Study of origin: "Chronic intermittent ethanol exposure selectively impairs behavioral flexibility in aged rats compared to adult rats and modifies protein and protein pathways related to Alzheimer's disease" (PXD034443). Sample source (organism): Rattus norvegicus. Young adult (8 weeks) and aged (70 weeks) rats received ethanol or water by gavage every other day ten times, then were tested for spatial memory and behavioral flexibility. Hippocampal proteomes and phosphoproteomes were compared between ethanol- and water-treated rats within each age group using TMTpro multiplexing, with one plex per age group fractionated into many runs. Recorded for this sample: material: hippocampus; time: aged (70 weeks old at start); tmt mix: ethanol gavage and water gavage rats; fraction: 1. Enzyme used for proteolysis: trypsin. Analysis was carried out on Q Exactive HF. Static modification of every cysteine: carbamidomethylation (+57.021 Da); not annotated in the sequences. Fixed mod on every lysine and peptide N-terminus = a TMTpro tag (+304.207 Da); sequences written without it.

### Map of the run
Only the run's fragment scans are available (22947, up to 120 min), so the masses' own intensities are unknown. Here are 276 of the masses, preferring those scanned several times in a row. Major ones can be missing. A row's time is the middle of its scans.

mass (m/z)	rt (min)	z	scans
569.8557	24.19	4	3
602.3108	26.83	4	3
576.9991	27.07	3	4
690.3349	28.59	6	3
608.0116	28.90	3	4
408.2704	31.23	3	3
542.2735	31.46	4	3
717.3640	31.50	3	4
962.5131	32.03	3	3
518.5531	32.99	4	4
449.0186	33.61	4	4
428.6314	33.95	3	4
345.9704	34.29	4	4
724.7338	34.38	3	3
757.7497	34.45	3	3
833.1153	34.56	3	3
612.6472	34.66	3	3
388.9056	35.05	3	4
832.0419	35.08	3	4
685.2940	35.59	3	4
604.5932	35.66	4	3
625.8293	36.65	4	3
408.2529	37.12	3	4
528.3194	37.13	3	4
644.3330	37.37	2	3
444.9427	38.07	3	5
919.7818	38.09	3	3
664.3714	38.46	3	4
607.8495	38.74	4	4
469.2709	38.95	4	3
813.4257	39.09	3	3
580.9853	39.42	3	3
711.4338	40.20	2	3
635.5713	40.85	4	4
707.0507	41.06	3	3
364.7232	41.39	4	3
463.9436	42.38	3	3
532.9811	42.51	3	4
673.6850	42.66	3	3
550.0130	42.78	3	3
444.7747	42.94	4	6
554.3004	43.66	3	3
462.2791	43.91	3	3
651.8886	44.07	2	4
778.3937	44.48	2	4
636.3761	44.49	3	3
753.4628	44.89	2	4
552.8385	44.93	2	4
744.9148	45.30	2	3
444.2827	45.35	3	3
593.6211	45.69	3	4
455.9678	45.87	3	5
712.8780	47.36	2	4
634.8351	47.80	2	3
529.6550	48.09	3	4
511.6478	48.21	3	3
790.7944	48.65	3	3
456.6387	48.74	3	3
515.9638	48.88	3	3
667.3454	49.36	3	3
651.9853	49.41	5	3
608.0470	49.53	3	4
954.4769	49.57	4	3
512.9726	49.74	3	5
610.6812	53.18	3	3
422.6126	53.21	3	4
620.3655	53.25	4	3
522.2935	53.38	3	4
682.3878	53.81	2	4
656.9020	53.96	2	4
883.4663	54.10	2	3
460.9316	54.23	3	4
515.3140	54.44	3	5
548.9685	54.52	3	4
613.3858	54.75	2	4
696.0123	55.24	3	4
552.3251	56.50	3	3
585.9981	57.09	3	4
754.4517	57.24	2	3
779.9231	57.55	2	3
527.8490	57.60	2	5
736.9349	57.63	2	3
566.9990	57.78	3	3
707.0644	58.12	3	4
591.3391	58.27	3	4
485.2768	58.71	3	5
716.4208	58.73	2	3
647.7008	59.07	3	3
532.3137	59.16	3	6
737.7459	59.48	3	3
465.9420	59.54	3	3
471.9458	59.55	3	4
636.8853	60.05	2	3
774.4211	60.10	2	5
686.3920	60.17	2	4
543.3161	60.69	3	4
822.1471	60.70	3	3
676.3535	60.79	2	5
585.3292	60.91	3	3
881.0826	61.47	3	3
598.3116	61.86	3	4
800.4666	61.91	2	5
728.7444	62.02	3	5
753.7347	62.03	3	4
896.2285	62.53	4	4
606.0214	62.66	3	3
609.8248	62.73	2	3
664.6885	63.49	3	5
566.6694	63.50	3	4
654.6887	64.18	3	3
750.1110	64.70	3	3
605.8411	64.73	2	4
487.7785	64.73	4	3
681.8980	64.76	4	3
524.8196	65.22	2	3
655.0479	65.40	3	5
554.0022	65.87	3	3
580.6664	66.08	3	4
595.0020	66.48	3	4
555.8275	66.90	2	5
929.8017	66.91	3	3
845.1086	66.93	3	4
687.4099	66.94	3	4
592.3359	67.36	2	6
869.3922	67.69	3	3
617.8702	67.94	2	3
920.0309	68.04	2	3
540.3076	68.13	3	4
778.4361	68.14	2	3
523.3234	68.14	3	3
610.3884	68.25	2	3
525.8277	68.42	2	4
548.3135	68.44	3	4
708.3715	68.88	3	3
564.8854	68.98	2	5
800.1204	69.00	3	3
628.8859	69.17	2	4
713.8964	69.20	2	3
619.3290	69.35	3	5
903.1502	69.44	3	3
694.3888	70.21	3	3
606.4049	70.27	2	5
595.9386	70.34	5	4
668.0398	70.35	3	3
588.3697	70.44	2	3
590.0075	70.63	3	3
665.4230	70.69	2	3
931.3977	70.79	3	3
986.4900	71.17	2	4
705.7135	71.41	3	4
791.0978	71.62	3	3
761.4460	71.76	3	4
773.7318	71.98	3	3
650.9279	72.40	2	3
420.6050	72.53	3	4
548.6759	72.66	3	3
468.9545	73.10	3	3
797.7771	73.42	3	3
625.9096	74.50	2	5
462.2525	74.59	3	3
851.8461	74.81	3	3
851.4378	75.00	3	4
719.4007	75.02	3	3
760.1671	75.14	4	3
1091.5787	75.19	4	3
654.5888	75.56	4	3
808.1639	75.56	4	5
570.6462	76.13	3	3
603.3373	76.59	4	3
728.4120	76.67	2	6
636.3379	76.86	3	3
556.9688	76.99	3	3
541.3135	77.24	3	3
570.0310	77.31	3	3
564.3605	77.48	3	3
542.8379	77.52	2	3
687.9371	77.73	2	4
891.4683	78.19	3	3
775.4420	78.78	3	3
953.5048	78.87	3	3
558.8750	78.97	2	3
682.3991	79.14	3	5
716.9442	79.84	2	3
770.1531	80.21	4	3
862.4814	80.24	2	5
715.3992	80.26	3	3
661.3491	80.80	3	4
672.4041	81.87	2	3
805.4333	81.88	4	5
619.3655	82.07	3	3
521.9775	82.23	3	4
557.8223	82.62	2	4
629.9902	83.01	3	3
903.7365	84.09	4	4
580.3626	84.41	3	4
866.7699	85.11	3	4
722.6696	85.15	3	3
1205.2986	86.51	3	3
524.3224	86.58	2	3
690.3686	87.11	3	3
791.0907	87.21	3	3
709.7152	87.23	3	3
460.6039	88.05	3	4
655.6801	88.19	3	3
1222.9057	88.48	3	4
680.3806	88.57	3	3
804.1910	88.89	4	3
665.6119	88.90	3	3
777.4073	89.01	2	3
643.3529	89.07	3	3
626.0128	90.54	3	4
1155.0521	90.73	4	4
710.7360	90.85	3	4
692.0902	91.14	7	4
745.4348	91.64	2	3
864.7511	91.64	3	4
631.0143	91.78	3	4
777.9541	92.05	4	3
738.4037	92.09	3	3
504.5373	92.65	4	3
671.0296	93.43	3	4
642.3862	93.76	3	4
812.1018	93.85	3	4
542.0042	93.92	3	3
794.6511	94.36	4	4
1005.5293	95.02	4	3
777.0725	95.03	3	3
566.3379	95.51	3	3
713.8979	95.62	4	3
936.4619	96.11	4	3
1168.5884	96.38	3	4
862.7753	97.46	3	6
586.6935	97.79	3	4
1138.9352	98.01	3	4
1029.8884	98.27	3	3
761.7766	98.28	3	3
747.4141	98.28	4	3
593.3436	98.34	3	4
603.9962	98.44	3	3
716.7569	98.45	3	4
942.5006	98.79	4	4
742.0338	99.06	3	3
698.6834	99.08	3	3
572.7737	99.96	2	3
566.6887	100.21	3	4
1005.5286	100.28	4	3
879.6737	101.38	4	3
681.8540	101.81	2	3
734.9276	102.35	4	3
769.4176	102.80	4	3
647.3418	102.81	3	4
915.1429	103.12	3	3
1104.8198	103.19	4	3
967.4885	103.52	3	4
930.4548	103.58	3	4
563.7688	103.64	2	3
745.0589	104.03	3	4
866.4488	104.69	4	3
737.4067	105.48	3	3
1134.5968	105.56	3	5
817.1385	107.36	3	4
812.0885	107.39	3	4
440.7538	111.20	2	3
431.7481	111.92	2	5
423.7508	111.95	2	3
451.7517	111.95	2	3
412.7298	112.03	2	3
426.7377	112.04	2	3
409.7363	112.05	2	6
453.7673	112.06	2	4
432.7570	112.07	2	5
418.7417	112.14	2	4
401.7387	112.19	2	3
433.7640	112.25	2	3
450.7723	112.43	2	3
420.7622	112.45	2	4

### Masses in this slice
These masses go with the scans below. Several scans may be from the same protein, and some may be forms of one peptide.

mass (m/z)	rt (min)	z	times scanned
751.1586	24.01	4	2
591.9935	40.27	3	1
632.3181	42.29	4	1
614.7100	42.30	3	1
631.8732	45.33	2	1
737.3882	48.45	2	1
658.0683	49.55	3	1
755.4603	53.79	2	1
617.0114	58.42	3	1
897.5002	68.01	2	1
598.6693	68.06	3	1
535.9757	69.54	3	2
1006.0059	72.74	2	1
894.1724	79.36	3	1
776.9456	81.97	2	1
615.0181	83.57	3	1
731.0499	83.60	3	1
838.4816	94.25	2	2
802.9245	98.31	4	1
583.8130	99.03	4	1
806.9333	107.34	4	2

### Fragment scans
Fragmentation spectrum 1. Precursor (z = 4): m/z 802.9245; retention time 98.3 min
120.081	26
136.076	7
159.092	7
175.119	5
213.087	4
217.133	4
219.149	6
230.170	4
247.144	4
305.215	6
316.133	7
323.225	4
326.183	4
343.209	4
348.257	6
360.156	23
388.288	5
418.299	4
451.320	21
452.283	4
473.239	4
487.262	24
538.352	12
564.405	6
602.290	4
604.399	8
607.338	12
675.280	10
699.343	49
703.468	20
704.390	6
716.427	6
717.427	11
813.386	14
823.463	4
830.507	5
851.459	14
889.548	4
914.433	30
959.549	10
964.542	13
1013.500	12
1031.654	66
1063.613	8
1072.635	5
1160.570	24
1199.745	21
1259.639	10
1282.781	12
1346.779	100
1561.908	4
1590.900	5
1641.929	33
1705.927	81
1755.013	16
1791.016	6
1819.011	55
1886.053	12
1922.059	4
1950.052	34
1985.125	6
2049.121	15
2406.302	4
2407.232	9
Fragment matches:
mz,ion
175.119,y1 +R
343.209,y3 +PA
487.262,y5 +GS
602.290,y6 +D
699.343,y7 +P
813.386,y8 +N
914.433,y9 +T
1013.500,y10 +V
1160.570,y11 +F
1259.639,y12 +V
452.283,b1 +F
1031.654,b3 +FK
1199.745,b5 +PA
1346.779,b6 +M[Oxidation]
1590.900,b8 +PF
1705.927,b9 +D
1819.011,b10 +L
1950.052,b11 +M
2049.121,b12 +V
326.183,y3-NH3
1282.781,b6-CH4SO
1641.929,b9-CH4SO
1755.013,b10-CH4SO
1886.053,b11-CH4SO
1985.125,b12-CH4SO
1791.016,a10
1922.059,a11
213.087,int PD
219.149,int VF-CO
247.144,int VF
316.133,int PAM[Oxidation]
360.156,int PFD
473.239,int PFDL
675.280,int PAM[Oxidation]PFD
120.081,imm(F)
305.215,cleaved tag
Assignment: FFKPAM[Oxidation]PFDLMVFVTNPDGSPAR
Posterior probability: 99%
From: Complement C3 (C3, P01026)

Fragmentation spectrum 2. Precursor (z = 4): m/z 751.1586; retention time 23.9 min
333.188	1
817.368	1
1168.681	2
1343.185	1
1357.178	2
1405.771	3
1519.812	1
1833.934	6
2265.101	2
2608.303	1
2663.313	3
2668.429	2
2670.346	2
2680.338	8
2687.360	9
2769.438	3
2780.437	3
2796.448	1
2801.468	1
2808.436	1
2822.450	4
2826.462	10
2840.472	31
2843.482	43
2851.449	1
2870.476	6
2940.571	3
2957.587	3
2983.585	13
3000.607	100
Fragment matches:
mz,ion
333.188,y3 +TGR
817.368,y7
1405.771,y9 +KR
1519.812,y10 +N
1833.934,y13 +NAE
2265.101,y17
1168.681,b5
Assignment: KTQSN[Deamidated]NAENKRPEEETGR
Posterior probability: 85%
Other contenders: something unlisted (15%)
From: Serine/threonine-protein kinase MARK2 (Mark2, O08679)

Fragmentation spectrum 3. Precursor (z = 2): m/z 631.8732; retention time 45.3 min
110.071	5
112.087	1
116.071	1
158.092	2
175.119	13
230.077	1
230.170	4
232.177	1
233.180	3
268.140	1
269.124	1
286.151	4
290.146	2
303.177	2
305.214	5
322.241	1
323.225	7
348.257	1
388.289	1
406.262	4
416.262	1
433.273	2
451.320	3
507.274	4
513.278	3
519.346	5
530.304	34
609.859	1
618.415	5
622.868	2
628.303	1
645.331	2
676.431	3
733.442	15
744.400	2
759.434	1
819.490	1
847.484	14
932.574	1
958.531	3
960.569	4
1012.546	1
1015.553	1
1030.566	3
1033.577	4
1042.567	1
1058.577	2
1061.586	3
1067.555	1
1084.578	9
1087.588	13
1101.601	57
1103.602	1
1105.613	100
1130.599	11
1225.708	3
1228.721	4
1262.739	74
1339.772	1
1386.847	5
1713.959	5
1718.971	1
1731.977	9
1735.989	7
Fragment matches:
mz,ion
175.119,y1 +R
303.177,y2 +Q
416.262,y3 +I
530.304,y4 +N
645.331,y5 +D
744.400,y6 +V
406.262,b1 +T
519.346,b2 +L
618.415,b3 +V
733.442,b4 +D
847.484,b5 +N
960.569,b6 +I
158.092,y1-NH3
286.151,y2-NH3
513.278,y4-NH3
628.303,y5-NH3
819.490,a5
932.574,a6
622.868,p-H2O 2+
1262.739,p
112.087,imm(R-NH3)
305.214,cleaved tag
Assignment: TLVDNIQR
Posterior probability: 99%
From: Phosphatidylinositol 3,4,5-trisphosphate-dependent Rac exchanger 1 protein (Prex1, A0A8I6GLR6)

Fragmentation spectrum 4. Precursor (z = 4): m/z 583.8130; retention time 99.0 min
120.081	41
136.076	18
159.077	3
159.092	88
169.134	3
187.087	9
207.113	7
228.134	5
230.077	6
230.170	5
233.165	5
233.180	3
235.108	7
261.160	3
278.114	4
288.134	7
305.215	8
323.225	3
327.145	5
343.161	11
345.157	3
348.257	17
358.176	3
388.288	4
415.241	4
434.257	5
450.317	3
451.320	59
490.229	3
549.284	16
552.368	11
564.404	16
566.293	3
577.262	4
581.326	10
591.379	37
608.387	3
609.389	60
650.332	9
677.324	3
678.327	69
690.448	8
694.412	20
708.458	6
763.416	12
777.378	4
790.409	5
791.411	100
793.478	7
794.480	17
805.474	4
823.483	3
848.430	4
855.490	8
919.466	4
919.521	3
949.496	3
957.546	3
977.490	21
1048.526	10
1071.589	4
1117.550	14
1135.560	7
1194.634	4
Fragment matches:
mz,ion
451.320,y1 +K
552.368,y2 +T
609.389,y3 +G
708.458,y4 +V
823.483,y5 +D
434.257,b1 +E
549.284,b2 +D
678.327,b3 +E
791.411,b4 +L
977.490,b5 +W
1048.526,b6 +A
1135.560,b7 +S
591.379,y3-H2O
690.448,y4-H2O
805.474,y5-H2O
919.521,y6-H2O
1117.550,b7-H2O
650.332,a3
763.416,a4
949.496,a5
159.077,int AS
207.113,int SF-CO
228.134,int LN
230.077,int ND
233.165,int FL-CO
235.108,int SF
261.160,int FL
327.145,int WAS-H2O
343.161,int LND
345.157,int WAS
490.229,int FLND
120.081,imm(F)
159.092,imm(W)
305.215,cleaved tag
Assignment: EDELWASFLNDVGTK
Posterior probability: 99%
From: Craniofacial development protein 1 (Cfdp1, Q75UQ2)

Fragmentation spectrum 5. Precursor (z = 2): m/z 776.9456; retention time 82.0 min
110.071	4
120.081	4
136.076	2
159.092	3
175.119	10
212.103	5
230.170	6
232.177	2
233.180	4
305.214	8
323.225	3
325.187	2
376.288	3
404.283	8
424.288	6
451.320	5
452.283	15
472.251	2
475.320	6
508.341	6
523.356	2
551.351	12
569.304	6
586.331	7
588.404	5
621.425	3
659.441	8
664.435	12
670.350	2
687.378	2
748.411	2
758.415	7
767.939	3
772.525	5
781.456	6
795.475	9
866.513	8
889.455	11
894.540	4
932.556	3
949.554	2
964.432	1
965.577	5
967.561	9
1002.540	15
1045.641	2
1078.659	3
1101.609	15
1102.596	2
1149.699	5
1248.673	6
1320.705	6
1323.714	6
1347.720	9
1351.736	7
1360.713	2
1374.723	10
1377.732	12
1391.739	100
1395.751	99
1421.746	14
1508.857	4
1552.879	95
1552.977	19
Fragment matches:
mz,ion
175.119,y1 +R
586.331,y5
687.378,y6 +T
758.415,y7 +A
889.455,y8 +M
1002.540,y9 +L
1101.609,y10 +V
452.283,b1 +F
551.351,b2 +V
664.435,b3 +L
795.475,b4 +M
866.513,b5 +A
967.561,b6 +T
472.251,y4-NH3
569.304,y5-NH3
670.350,y6-NH3
949.554,b6-H2O
424.288,a1
523.356,a2
767.939,p-H2O 2+
1552.879,p
325.187,int PNL
120.081,imm(F)
305.214,cleaved tag
Assignment: FVLMATPNLSR
Posterior probability: 99%
From: ArfGAP with GTPase domain, ankyrin repeat and PH domain 1 (Agap1, A0A8I6AWZ3)

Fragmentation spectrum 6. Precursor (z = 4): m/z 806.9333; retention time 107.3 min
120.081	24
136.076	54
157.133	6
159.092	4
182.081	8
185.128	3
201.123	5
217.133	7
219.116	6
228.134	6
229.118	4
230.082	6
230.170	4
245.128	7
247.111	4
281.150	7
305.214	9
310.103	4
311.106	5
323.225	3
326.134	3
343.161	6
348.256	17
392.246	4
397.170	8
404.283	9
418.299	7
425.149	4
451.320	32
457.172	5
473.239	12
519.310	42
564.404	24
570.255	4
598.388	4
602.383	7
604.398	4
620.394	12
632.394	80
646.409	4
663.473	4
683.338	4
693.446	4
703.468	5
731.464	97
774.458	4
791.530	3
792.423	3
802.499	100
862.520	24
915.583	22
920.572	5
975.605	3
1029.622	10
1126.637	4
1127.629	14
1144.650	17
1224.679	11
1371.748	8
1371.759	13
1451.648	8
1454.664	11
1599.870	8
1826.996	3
Fragment matches:
mz,ion
451.320,y1 +K
564.404,y2 +I
663.473,y3 +V
791.530,y4 +Q
920.572,y5 +E
418.299,b1 +L
620.394,b3 +TT
862.520,b5 +IE
975.605,b6 +L
602.383,b3-H2O
120.081,imm(F)
136.076,imm(Y)
305.214,cleaved tag
Assignment: LTTIELSDDFDEYIMTIEQVIK
Posterior probability: 90%
From: Complement C3 (C3, P01026)

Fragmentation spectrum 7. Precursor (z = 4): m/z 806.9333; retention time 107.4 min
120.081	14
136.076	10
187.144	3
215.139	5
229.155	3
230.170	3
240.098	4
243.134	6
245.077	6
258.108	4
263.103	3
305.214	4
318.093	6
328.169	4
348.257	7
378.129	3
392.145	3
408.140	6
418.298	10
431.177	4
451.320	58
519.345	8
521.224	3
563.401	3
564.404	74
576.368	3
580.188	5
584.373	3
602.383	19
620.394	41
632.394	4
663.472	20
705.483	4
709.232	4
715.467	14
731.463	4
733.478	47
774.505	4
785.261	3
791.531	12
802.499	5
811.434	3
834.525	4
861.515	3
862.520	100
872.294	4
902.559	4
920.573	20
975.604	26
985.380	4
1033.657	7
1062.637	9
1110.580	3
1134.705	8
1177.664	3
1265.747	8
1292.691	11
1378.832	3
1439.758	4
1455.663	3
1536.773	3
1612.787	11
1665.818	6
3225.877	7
The same precursor as scan 6 and at about the same time. The peaks in common include scan 6's b3, b5, b6, y1, y2, y3, y4 and y5.
Fragment matches:
mz,ion
451.320,y1 +K
564.404,y2 +I
663.472,y3 +V
791.531,y4 +Q
920.573,y5 +E
1033.657,y6 +I
1134.705,y7 +T
1265.747,y8 +M
1378.832,y9 +I
418.298,b1 +L
519.345,b2 +T
620.394,b3 +T
733.478,b4 +I
862.520,b5 +E
975.604,b6 +L
1062.637,b7 +S
1177.664,b8 +D
1292.691,b9 +D
1439.758,b10 +F
774.505,y4-NH3
902.559,y5-H2O
602.383,b3-H2O
715.467,b4-H2O
1536.773,b11-H2O
1665.818,b12-H2O
705.483,a4
834.525,a5
187.144,int TI-CO
215.139,int TI
240.098,int EQ-H2O
243.134,int IE
245.077,int DE
258.108,int EQ
263.103,int DF
318.093,int SDD
378.129,int DDF
392.145,int FDE
408.140,int DEY
431.177,int LSDD
521.224,int DEYI
120.081,imm(F)
136.076,imm(Y)
305.214,cleaved tag
Assignment: LTTIELSDDFDEYIMTIEQVIK
Posterior probability: 99%
From: Complement C3 (C3, P01026)

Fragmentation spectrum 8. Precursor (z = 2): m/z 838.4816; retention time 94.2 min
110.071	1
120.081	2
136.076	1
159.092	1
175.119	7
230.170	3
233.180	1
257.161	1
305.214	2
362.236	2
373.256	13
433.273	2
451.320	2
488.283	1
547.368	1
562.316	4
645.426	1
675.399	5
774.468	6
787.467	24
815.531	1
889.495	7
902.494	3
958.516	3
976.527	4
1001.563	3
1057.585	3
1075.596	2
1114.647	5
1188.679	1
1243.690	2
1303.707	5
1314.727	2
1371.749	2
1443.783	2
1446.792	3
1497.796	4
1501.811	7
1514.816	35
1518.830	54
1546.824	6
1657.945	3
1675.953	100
Fragment matches:
mz,ion
175.119,y1 +R
787.467,y7
902.494,y8 +D
1243.690,y11 +LDL
433.273,b1 +Q
774.468,b4 +LDL
889.495,b5 +D
976.527,b6 +S
257.161,y2-NH3
958.516,b6-H2O
1675.953,p
305.214,cleaved tag
Assignment: QLDLDSILAEVR
Posterior probability: 90%
From: Keratin, type II cytoskeletal 72 (Krt72, Q6IG04) (or a close relative), a common contaminant

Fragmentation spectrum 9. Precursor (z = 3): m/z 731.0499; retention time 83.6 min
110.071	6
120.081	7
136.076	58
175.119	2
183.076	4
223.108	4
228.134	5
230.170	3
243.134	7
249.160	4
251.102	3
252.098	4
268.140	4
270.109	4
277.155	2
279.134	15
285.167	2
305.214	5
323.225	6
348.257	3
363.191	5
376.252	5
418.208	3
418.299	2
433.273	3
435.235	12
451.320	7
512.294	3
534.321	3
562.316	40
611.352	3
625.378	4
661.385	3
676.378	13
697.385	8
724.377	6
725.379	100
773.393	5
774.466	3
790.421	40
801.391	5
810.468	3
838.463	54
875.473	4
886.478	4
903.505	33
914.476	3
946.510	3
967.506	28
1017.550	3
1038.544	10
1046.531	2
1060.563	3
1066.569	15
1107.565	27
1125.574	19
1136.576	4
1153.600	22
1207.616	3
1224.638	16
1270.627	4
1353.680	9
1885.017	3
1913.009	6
Fragment matches:
mz,ion
279.134,y2 +PY
435.235,y3 +R
676.378,y5 +LQ
790.421,y6 +N
903.505,y7 +L
1066.569,y8 +Y
1153.600,y9 +S
1224.638,y10 +A
1353.680,y11 +E
376.252,b1 +A
433.273,b2 +G
562.316,b3 +E
725.379,b4 +Y
838.463,b5 +L
967.506,b6 +E
1038.544,b7 +A
1125.574,b8 +S
1913.009,b14
418.208,y3-NH3
773.393,y6-NH3
886.478,y7-NH3
1136.576,y9-NH3
1207.616,y10-NH3
1107.565,b8-H2O
1270.627,b9-H2O
348.257,a1
534.321,a3
697.385,a4
810.468,a5
1885.017,a14
223.108,int SY-CO
228.134,int LN
243.134,int LE
249.160,int YL-CO
251.102,int SY
277.155,int YL
285.167,int QR
512.294,int NLQR
136.076,imm(Y)
305.214,cleaved tag
Assignment: AGEYLEASYLNLQRPY
Posterior probability: 99%
From: Complement C3 (C3, P01026)

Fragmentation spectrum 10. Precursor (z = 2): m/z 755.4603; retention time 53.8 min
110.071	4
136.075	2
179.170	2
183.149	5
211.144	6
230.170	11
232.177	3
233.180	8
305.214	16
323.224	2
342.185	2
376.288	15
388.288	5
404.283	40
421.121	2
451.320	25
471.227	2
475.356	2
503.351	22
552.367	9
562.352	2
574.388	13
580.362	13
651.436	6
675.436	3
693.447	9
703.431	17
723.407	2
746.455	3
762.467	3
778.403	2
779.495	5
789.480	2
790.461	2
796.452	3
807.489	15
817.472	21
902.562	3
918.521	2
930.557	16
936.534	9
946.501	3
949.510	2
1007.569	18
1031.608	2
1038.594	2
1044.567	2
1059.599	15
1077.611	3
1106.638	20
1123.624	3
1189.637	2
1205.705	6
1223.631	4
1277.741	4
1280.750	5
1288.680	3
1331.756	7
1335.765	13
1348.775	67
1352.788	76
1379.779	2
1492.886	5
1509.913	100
Fragment matches:
mz,ion
451.320,y1 +K
580.362,y2 +E
693.447,y3 +L
807.489,y4 +N
936.534,y5 +E
1007.569,y6 +A
1106.638,y7 +V
404.283,b1 +V
503.351,b2 +V
574.388,b3 +A
703.431,b4 +E
817.472,b5 +N
930.557,b6 +L
1059.599,b7 +E
562.352,y2-H2O
675.436,y3-H2O
789.480,y4-H2O
790.461,y4-NH3
918.521,y5-H2O
376.288,a1
475.356,a2
902.562,a6
1031.608,a7
746.455,p-H2O 2+
1509.913,p
305.214,cleaved tag
Assignment: VVAENLEK
Posterior probability: 99%
From: Beclin-1 (Becn1, Q91XJ1)

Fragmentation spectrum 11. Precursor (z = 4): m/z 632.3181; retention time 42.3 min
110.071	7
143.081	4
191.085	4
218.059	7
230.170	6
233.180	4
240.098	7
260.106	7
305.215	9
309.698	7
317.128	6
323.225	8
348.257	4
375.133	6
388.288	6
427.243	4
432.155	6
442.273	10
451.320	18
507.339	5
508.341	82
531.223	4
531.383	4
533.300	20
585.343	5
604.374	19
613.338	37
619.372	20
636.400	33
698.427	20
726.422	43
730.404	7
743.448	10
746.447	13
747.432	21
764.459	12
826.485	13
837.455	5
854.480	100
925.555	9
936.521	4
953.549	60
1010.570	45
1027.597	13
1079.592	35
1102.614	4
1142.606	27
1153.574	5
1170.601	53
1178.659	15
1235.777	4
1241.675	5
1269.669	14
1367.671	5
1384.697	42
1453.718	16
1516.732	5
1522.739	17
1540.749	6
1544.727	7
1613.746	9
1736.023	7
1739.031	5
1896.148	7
Fragment matches:
mz,ion
451.320,y1 +K
508.341,y2 +G
636.400,y3 +Q
764.459,y4 +Q
442.273,b1 +H
613.338,b3 +GN
726.422,b4 +I
854.480,b5 +Q
953.549,b6 +V
1010.570,b7 +G
1170.601,b8 +C
1269.669,b9 +V
1384.697,b10 +D
1544.727,b11 +C
619.372,y3-NH3
746.447,y4-H2O
747.432,y4-NH3
837.455,b5-NH3
936.521,b6-NH3
1153.574,b8-NH3
1367.671,b10-NH3
1613.746,b12-H2O
585.343,a3
698.427,a4
826.485,a5
925.555,a6
1142.606,a8
1241.675,a9
1516.732,a11
218.059,int GC
260.106,int CV
317.128,int VGC
375.133,int CVD
432.155,int GCVD
110.071,imm(H)
305.215,cleaved tag
Assignment: HGNIQVGCVDCSMQQGK
Posterior probability: 99%
From: DmX-like protein 1 (Dmxl1, A0A8I5ZU67)

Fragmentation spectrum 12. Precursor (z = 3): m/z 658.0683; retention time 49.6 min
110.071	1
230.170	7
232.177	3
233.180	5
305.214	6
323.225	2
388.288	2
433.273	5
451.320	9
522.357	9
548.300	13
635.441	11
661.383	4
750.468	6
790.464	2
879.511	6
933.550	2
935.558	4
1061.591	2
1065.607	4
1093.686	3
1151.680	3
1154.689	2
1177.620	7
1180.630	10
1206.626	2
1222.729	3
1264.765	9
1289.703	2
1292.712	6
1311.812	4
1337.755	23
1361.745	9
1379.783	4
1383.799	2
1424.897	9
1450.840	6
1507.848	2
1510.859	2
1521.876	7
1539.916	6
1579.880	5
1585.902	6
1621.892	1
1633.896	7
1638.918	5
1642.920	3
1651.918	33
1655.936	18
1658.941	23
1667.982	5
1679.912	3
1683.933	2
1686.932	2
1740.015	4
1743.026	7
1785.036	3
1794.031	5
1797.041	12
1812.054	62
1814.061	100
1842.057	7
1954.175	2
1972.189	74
Fragment matches:
mz,ion
451.320,y1 +K
522.357,y2 +A
635.441,y3 +I
750.468,y4 +D
879.511,y5 +E
1311.812,y6 +K
1424.897,y7 +I
1539.916,y8 +D
433.273,b1 +Q
548.300,b2 +D
661.383,b3 +I
1093.686,b4 +K
1222.729,b5 +E
1337.755,b6 +D
1450.840,b7 +I
1521.876,b8 +A
1972.189,p
790.464,int DIKE
305.214,cleaved tag
Assignment: QDIKEDIAK
Posterior probability: 99%
From: Heat shock protein 75 kDa, mitochondrial (Trap1, Q5XHZ0)

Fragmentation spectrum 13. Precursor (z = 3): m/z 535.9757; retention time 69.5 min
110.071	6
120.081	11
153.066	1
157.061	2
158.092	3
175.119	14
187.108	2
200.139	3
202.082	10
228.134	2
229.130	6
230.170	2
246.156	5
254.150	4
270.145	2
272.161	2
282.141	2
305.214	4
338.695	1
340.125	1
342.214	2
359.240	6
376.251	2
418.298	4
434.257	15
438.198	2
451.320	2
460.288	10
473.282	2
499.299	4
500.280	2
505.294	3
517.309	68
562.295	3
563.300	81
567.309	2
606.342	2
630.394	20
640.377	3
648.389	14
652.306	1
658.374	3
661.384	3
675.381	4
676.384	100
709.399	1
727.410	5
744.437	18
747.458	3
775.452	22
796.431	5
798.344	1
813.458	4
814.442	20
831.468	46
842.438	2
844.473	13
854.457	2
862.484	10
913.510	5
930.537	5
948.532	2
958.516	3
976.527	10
Fragment matches:
mz,ion
175.119,y1 +R
246.156,y2 +A
359.240,y3 +I
460.288,y4 +T
517.309,y5 +G
630.394,y6 +L
744.437,y7 +N
831.468,y8 +S
930.537,y9 +V
434.257,b1 +E
563.300,b2 +E
676.384,b3 +L
775.452,b4 +V
862.484,b5 +S
976.527,b6 +N
158.092,y1-NH3
229.130,y2-NH3
342.214,y3-NH3
499.299,y5-H2O
500.280,y5-NH3
727.410,y7-NH3
813.458,y8-H2O
814.442,y8-NH3
913.510,y9-NH3
658.374,b3-H2O
844.473,b5-H2O
958.516,b6-H2O
648.389,a3
747.458,a4
948.532,a6
187.108,int VS
200.139,int NL-CO
202.082,int SN
228.134,int NL
254.150,int LGT-H2O
272.161,int LGT
305.214,cleaved tag
Assignment: EELVSNLGTIAR
Posterior probability: 99%
From: Heat shock protein 75 kDa, mitochondrial (Trap1, Q5XHZ0)

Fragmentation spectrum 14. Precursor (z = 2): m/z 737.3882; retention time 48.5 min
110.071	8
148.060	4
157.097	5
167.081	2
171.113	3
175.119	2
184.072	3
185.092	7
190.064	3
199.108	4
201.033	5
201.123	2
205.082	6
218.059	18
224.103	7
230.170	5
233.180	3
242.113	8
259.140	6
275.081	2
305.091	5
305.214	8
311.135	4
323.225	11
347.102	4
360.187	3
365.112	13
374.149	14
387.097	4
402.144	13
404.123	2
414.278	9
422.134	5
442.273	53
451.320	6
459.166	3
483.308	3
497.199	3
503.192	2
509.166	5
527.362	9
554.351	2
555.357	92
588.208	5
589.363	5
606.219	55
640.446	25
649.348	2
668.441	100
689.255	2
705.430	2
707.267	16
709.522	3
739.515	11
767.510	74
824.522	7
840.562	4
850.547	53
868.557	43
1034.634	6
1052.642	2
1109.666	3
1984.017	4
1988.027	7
Fragment matches:
mz,ion
148.060,y1 +E
205.082,y2 +G
365.112,y3 +C
422.134,y4 +G
509.166,y5 +S
606.219,y6 +P
707.267,y7 +T
442.273,b1 +H
555.357,b2 +L
668.441,b3 +I
767.510,b4 +V
868.557,b5 +T
483.308,b6 2+ +P
1052.642,b7 +S
1109.666,b8 +G
347.102,y3-H2O
404.123,y4-H2O
588.208,y6-H2O
689.255,y7-H2O
850.547,b5-H2O
1034.634,b7-H2O
414.278,a1
527.362,a2
640.446,a3
739.515,a4
840.562,a5
157.097,int PS-CO
167.081,int PS-H2O
171.113,int TP-CO
185.092,int PS
190.064,int GC-CO
199.108,int TP
201.123,int VT
218.059,int GC
224.103,int PSG-H2O
242.113,int PSG
275.081,int GCG
305.091,int SGC
402.144,int PSGC
459.166,int PSGCG
110.071,imm(H)
305.214,cleaved tag
Assignment: HLIVTPSGCGE
Posterior probability: 99%
From: Complement C3 (C3, P01026)

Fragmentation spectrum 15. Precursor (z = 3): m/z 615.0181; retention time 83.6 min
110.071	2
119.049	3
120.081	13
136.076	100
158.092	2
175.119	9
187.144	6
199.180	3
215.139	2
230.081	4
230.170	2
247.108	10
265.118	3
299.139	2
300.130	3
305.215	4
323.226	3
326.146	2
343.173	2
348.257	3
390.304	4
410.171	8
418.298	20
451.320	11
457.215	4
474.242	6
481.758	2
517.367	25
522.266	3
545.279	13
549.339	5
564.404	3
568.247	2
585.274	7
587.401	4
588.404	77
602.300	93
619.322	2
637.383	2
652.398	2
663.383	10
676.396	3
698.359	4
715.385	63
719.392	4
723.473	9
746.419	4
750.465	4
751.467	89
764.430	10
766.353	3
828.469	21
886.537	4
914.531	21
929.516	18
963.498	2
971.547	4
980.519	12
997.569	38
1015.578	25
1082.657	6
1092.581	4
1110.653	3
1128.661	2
Fragment matches:
mz,ion
175.119,y1 +R
474.242,y4 +NGQ
545.279,y5 +A
602.300,y6 +G
715.385,y7 +I
828.469,y8 +L
929.516,y9 +T
1092.581,y10 +Y
418.298,b1 +L
517.367,b2 +V
588.404,b3 +A
751.467,b4 +Y
914.531,b5 +Y
1015.578,b6 +T
1128.661,b7 +L
158.092,y1-NH3
343.173,y3-NH3
457.215,y4-NH3
585.274,y6-NH3
698.359,y7-NH3
619.322,y11-H2O 2+
997.569,b6-H2O
1110.653,b7-H2O
390.304,a1
723.473,a4
886.537,a5
187.144,int TL-CO
215.139,int TL
247.108,int YT-H2O
265.118,int YT
300.130,int NGQ
136.076,imm(Y)
305.215,cleaved tag
Assignment: LVAYYTLIGANGQR
Posterior probability: 99%
From: Complement C3 (C3, P01026)

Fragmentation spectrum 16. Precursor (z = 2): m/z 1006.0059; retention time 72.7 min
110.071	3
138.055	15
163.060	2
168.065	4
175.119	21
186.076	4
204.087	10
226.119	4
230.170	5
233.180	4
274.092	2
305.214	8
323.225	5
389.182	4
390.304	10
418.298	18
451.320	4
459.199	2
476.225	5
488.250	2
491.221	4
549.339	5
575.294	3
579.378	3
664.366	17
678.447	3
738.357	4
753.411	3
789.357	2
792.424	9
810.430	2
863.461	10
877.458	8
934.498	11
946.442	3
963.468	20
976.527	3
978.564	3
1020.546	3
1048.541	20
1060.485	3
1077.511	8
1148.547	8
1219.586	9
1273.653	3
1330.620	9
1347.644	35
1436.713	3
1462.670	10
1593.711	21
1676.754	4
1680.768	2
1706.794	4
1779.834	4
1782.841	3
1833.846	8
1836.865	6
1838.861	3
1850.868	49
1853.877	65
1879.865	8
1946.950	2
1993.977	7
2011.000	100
Fragment matches:
mz,ion
175.119,y1 +R
476.225,y3 +WD
575.294,y4 +V
738.357,y5 +Y
963.468,y7 +PQ
1077.511,y8 +N
1148.547,y9 +A
1219.586,y10 +A
1347.644,y11 +Q
1462.670,y12 +D
1593.711,y13 +M
418.298,b1 +I
549.339,b2 +M
664.366,b3 +D
792.424,b4 +Q
863.461,b5 +A
934.498,b6 +A
1048.541,b7 +N
1273.653,b9 +PQ
1436.713,b10 +Y
459.199,y3-NH3
946.442,y7-NH3
1060.485,y8-NH3
1330.620,y11-NH3
390.304,a1
1020.546,a7
2011.000,p
226.119,int PQ
389.182,int PQY
488.250,int PQYV
789.357,int PQYVWD
305.214,cleaved tag
Assignment: IMDQAANPQYVWDR
Posterior probability: 99%
From: Cytoplasmic linker associated protein 1 (Clasp1, F1LNQ9)

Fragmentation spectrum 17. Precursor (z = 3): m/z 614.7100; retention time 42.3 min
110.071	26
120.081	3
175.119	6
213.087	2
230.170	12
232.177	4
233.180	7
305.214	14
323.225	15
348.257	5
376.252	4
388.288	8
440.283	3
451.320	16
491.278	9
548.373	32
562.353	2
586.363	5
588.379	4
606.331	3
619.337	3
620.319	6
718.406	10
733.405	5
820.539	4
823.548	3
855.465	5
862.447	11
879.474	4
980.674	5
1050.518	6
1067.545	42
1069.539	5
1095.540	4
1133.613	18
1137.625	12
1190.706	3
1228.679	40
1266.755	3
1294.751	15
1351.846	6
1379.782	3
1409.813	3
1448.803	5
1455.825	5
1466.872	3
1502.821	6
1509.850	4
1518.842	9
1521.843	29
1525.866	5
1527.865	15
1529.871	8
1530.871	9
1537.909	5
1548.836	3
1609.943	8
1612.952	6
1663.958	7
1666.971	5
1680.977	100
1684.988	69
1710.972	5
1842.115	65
Fragment matches:
mz,ion
451.320,y1 +K
548.373,y2 +P
980.674,y3 +K
1351.846,y6 +ELE
1466.872,y7 +D
376.252,b1 +A
491.278,b2 +D
620.319,b3 +E
733.405,b4 +L
862.447,b5 +E
1294.751,b6 +K
348.257,a1
1266.755,a6
1842.115,p
305.214,cleaved tag
Assignment: ADELEKPK
Posterior probability: 99%
From: Craniofacial development protein 1 (Cfdp1, Q75UQ2)

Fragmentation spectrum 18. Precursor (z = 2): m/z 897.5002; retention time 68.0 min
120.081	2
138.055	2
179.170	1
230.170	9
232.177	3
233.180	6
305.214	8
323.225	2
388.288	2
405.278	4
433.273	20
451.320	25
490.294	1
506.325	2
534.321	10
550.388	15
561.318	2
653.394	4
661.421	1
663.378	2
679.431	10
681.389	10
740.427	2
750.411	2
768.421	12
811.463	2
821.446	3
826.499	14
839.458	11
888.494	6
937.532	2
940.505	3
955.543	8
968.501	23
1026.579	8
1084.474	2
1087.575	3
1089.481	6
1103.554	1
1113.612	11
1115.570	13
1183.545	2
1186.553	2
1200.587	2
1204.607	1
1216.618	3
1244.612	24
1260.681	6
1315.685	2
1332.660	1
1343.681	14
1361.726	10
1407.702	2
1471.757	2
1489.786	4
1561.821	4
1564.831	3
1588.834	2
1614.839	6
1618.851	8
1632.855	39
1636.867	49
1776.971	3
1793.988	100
Fragment matches:
mz,ion
451.320,y1 +K
550.388,y2 +V
679.431,y3 +E
826.499,y4 +F
955.543,y5 +E
1026.579,y6 +A
1113.612,y7 +S
1260.681,y8 +F
1361.726,y9 +T
433.273,b1 +Q
534.321,b2 +T
681.389,b3 +F
768.421,b4 +S
839.458,b5 +A
968.501,b6 +E
1115.570,b7 +F
1244.612,b8 +E
1343.681,b9 +V
661.421,y3-H2O
937.532,y5-H2O
663.378,b3-H2O
750.411,b4-H2O
821.446,b5-H2O
405.278,a1
506.325,a2
653.394,a3
740.427,a4
811.463,a5
940.505,a6
1087.575,a7
1216.618,a8
1315.685,a9
888.494,p-H2O 2+
1793.988,p
120.081,imm(F)
305.214,cleaved tag
Assignment: QTFSAEFEVK
Posterior probability: 99%
From: Complement C3 (C3, P01026)

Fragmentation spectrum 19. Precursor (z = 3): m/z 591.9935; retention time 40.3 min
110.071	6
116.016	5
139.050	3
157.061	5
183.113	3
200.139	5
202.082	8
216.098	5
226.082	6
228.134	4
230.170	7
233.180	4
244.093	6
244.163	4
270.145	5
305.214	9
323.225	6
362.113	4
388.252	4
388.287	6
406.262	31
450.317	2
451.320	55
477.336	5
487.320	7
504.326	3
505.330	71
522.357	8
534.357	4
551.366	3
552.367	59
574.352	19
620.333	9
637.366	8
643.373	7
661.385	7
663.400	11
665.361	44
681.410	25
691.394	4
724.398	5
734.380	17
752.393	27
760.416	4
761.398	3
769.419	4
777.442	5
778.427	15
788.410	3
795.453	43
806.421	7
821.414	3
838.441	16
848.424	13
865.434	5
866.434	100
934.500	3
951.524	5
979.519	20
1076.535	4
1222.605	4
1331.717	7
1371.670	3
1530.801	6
Fragment matches:
mz,ion
451.320,y1 +K
552.367,y2 +T
681.410,y3 +E
795.453,y4 +N
406.262,b1 +T
505.330,b2 +V
665.361,b3 +C
752.393,b4 +S
866.434,b5 +N
979.519,b6 +I
1222.605,b8 +NE
534.357,y2-H2O
663.400,y3-H2O
777.442,y4-H2O
778.427,y4-NH3
487.320,b2-H2O
734.380,b4-H2O
848.424,b5-H2O
1076.535,b7-NH3
477.336,a2
637.366,a3
724.398,a4
838.441,a5
951.524,a6
200.139,int NI-CO
202.082,int SN
216.098,int NE-CO
226.082,int NE-H2O
228.134,int NI
244.093,int NE
362.113,int CSN
305.214,cleaved tag
Assignment: TVCSNINETK
Posterior probability: 99%
From: Phosphatidylinositol 3,4,5-trisphosphate-dependent Rac exchanger 1 protein (Prex1, A0A8I6GLR6)

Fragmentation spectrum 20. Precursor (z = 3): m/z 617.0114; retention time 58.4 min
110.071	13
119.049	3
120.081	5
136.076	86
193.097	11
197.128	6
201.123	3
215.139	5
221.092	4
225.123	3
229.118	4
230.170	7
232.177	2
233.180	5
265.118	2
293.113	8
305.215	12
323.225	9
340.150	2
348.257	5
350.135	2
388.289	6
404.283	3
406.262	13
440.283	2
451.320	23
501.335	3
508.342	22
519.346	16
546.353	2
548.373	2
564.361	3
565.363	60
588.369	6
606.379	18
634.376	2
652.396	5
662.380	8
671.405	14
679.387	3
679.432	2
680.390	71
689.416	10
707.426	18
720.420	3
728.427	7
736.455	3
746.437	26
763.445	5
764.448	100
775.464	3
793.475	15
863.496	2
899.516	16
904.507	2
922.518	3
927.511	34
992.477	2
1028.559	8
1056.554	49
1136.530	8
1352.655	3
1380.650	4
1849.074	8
Fragment matches:
mz,ion
451.320,y1 +K
508.342,y2 +G
565.363,y3 +G
680.390,y4 +D
793.475,y5 +I
922.518,y6 +E
406.262,b1 +T
519.346,b2 +L
606.379,b3 +S
707.426,b4 +T
764.448,b5 +G
927.511,b6 +Y
1056.554,b7 +E
662.380,y4-H2O
775.464,y5-H2O
904.507,y6-H2O
501.335,b2-H2O
588.369,b3-H2O
689.416,b4-H2O
746.437,b5-H2O
679.432,a4
736.455,a5
899.516,a6
1028.559,a7
193.097,int GY-CO
201.123,int LS
221.092,int GY
229.118,int ID
265.118,int YE-CO
293.113,int YE
350.135,int GYE
136.076,imm(Y)
305.215,cleaved tag
Assignment: TLSTGYEIDGGK
Posterior probability: 99%
From: DmX-like protein 1 (Dmxl1, A0A8I5ZU67)

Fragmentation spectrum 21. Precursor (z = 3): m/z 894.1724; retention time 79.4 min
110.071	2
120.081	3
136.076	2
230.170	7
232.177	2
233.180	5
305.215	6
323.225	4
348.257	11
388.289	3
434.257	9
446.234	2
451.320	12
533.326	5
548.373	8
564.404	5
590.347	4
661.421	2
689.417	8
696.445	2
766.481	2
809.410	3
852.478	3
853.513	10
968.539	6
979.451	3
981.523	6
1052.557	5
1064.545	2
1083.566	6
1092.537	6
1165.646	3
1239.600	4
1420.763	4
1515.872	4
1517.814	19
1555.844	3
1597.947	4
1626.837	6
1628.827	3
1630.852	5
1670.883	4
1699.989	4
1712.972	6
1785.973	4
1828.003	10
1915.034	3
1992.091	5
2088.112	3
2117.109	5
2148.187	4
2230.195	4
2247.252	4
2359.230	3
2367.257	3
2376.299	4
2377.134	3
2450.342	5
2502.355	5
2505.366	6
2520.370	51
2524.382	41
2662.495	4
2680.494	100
Fragment matches: no ion series assigned
Assignment: unassigned

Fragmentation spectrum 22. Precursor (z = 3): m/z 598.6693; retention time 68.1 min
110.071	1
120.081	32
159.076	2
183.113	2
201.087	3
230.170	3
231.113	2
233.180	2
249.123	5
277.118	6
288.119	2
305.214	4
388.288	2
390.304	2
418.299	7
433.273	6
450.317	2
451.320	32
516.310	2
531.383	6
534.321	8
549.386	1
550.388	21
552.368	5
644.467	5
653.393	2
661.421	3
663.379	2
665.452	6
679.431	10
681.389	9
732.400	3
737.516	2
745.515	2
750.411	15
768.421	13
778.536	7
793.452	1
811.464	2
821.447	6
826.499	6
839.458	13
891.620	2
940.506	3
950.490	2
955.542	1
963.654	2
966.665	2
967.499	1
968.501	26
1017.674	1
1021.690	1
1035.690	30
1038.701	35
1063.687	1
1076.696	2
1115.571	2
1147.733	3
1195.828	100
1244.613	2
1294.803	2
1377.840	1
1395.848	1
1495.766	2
Same neutral mass as scan 18, at another charge and at about the same time. Recurring here: that scan's b6, b7, b8, y1, y2, y3, y4 and y5.
Fragment matches:
mz,ion
451.320,y1 +K
550.388,y2 +V
679.431,y3 +E
826.499,y4 +F
955.542,y5 +E
433.273,b1 +Q
534.321,b2 +T
681.389,b3 +F
768.421,b4 +S
839.458,b5 +A
968.501,b6 +E
1115.571,b7 +F
1244.613,b8 +E
661.421,y3-H2O
516.310,b2-H2O
663.379,b3-H2O
750.411,b4-H2O
821.447,b5-H2O
950.490,b6-H2O
653.393,a3
811.464,a5
940.506,a6
159.076,int SA
201.087,int AE
231.113,int TF-H2O
249.123,int TF
277.118,int EF
288.119,int SAE
120.081,imm(F)
305.214,cleaved tag
Assignment: QTFSAEFEVK
Posterior probability: 99%
From: Complement C3 (C3, P01026)

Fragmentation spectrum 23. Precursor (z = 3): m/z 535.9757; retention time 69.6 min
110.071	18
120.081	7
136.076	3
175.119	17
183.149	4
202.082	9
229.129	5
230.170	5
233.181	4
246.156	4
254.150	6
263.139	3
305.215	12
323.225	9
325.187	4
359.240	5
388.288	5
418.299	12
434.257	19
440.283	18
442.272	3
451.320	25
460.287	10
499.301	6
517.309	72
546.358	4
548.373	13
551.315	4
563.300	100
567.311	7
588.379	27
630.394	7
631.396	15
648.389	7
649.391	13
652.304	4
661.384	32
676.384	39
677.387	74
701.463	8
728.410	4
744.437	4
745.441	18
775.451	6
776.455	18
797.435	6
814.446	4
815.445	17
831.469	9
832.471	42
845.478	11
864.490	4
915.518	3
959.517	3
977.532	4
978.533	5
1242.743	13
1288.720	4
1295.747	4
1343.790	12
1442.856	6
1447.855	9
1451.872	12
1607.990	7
The same precursor as scan 13 and at about the same time. Shared peaks include scan 13's y1, y2, y3, y4, y5, y6, y7 and y8.
Fragment matches:
mz,ion
175.119,y1 +R
246.156,y2 +A
359.240,y3 +I
460.287,y4 +T
517.309,y5 +G
630.394,y6 +L
744.437,y7 +N
831.469,y8 +S
434.257,b1 +E
563.300,b2 +E
676.384,b3 +L
775.451,b4 +V
229.129,y2-NH3
499.301,y5-H2O
814.446,y8-NH3
648.389,a3
305.215,cleaved tag
Assignment: EELVSNLGTIAR
Posterior probability: 99%
From: Heat shock protein 75 kDa, mitochondrial (Trap1, Q5XHZ0)

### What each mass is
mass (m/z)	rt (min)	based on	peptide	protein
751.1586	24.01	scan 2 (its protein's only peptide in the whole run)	KTQSN[Deamidated]NAENKRPEEETGR	Mark2 (rests on one peptide)
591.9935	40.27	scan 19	TVCSNINETK	Prex1
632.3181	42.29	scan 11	HGNIQVGCVDCSMQQGK	Dmxl1
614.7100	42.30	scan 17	ADELEKPK	Cfdp1
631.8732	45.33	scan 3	TLVDNIQR	Prex1
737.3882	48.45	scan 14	HLIVTPSGCGE	C3
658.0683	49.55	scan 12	QDIKEDIAK	Trap1
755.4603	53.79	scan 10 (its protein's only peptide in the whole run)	VVAENLEK	Becn1 (rests on one peptide)
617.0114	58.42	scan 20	TLSTGYEIDGGK	Dmxl1
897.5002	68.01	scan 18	QTFSAEFEVK	C3
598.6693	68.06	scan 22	QTFSAEFEVK	C3
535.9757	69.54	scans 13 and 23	EELVSNLGTIAR	Trap1
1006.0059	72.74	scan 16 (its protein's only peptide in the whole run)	IMDQAANPQYVWDR	Clasp1 (rests on one peptide)
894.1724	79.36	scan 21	unlabelled	-
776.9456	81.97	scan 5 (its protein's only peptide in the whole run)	FVLMATPNLSR	Agap1 (rests on one peptide)
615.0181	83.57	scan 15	LVAYYTLIGANGQR	C3
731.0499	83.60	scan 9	AGEYLEASYLNLQRPY	C3
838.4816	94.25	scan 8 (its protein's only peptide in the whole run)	QLDLDSILAEVR	Krt72 (or a close relative), a contaminant (rests on one peptide)
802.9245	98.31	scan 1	FFKPAM[Oxidation]PFDLMVFVTNPDGSPAR	C3
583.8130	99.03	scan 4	EDELWASFLNDVGTK	Cfdp1
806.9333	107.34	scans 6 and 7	LTTIELSDDFDEYIMTIEQVIK	C3

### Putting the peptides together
- Scans 1, 6, 7, 9, 14, 15, 18 and 22: 6 peptides of Complement C3 (C3, P01026). These scans cover residues 216-225, 363-385, 530-543, 1002-1012, 1172-1187 and 1549-1570 of its 1663 residues.
- Scans 3 and 19: 2 peptides of Phosphatidylinositol 3,4,5-trisphosphate-dependent Rac exchanger 1 protein (Prex1, A0A8I6GLR6). These scans cover residues 227-236 and 1278-1285 of its 1646 residues.
- Scans 4 and 17: 2 peptides of Craniofacial development protein 1 (Cfdp1, Q75UQ2). These scans cover residues 106-120 and 147-154 of its 295 residues.
- Scans 11 and 20: 2 peptides of DmX-like protein 1 (Dmxl1, A0A8I5ZU67). These scans cover residues 55-71 and 2039-2050 of its 3064 residues.
- Scans 12, 13 and 23: 2 peptides of Heat shock protein 75 kDa, mitochondrial (Trap1, Q5XHZ0). These scans cover residues 168-179 and 460-468 of its 706 residues.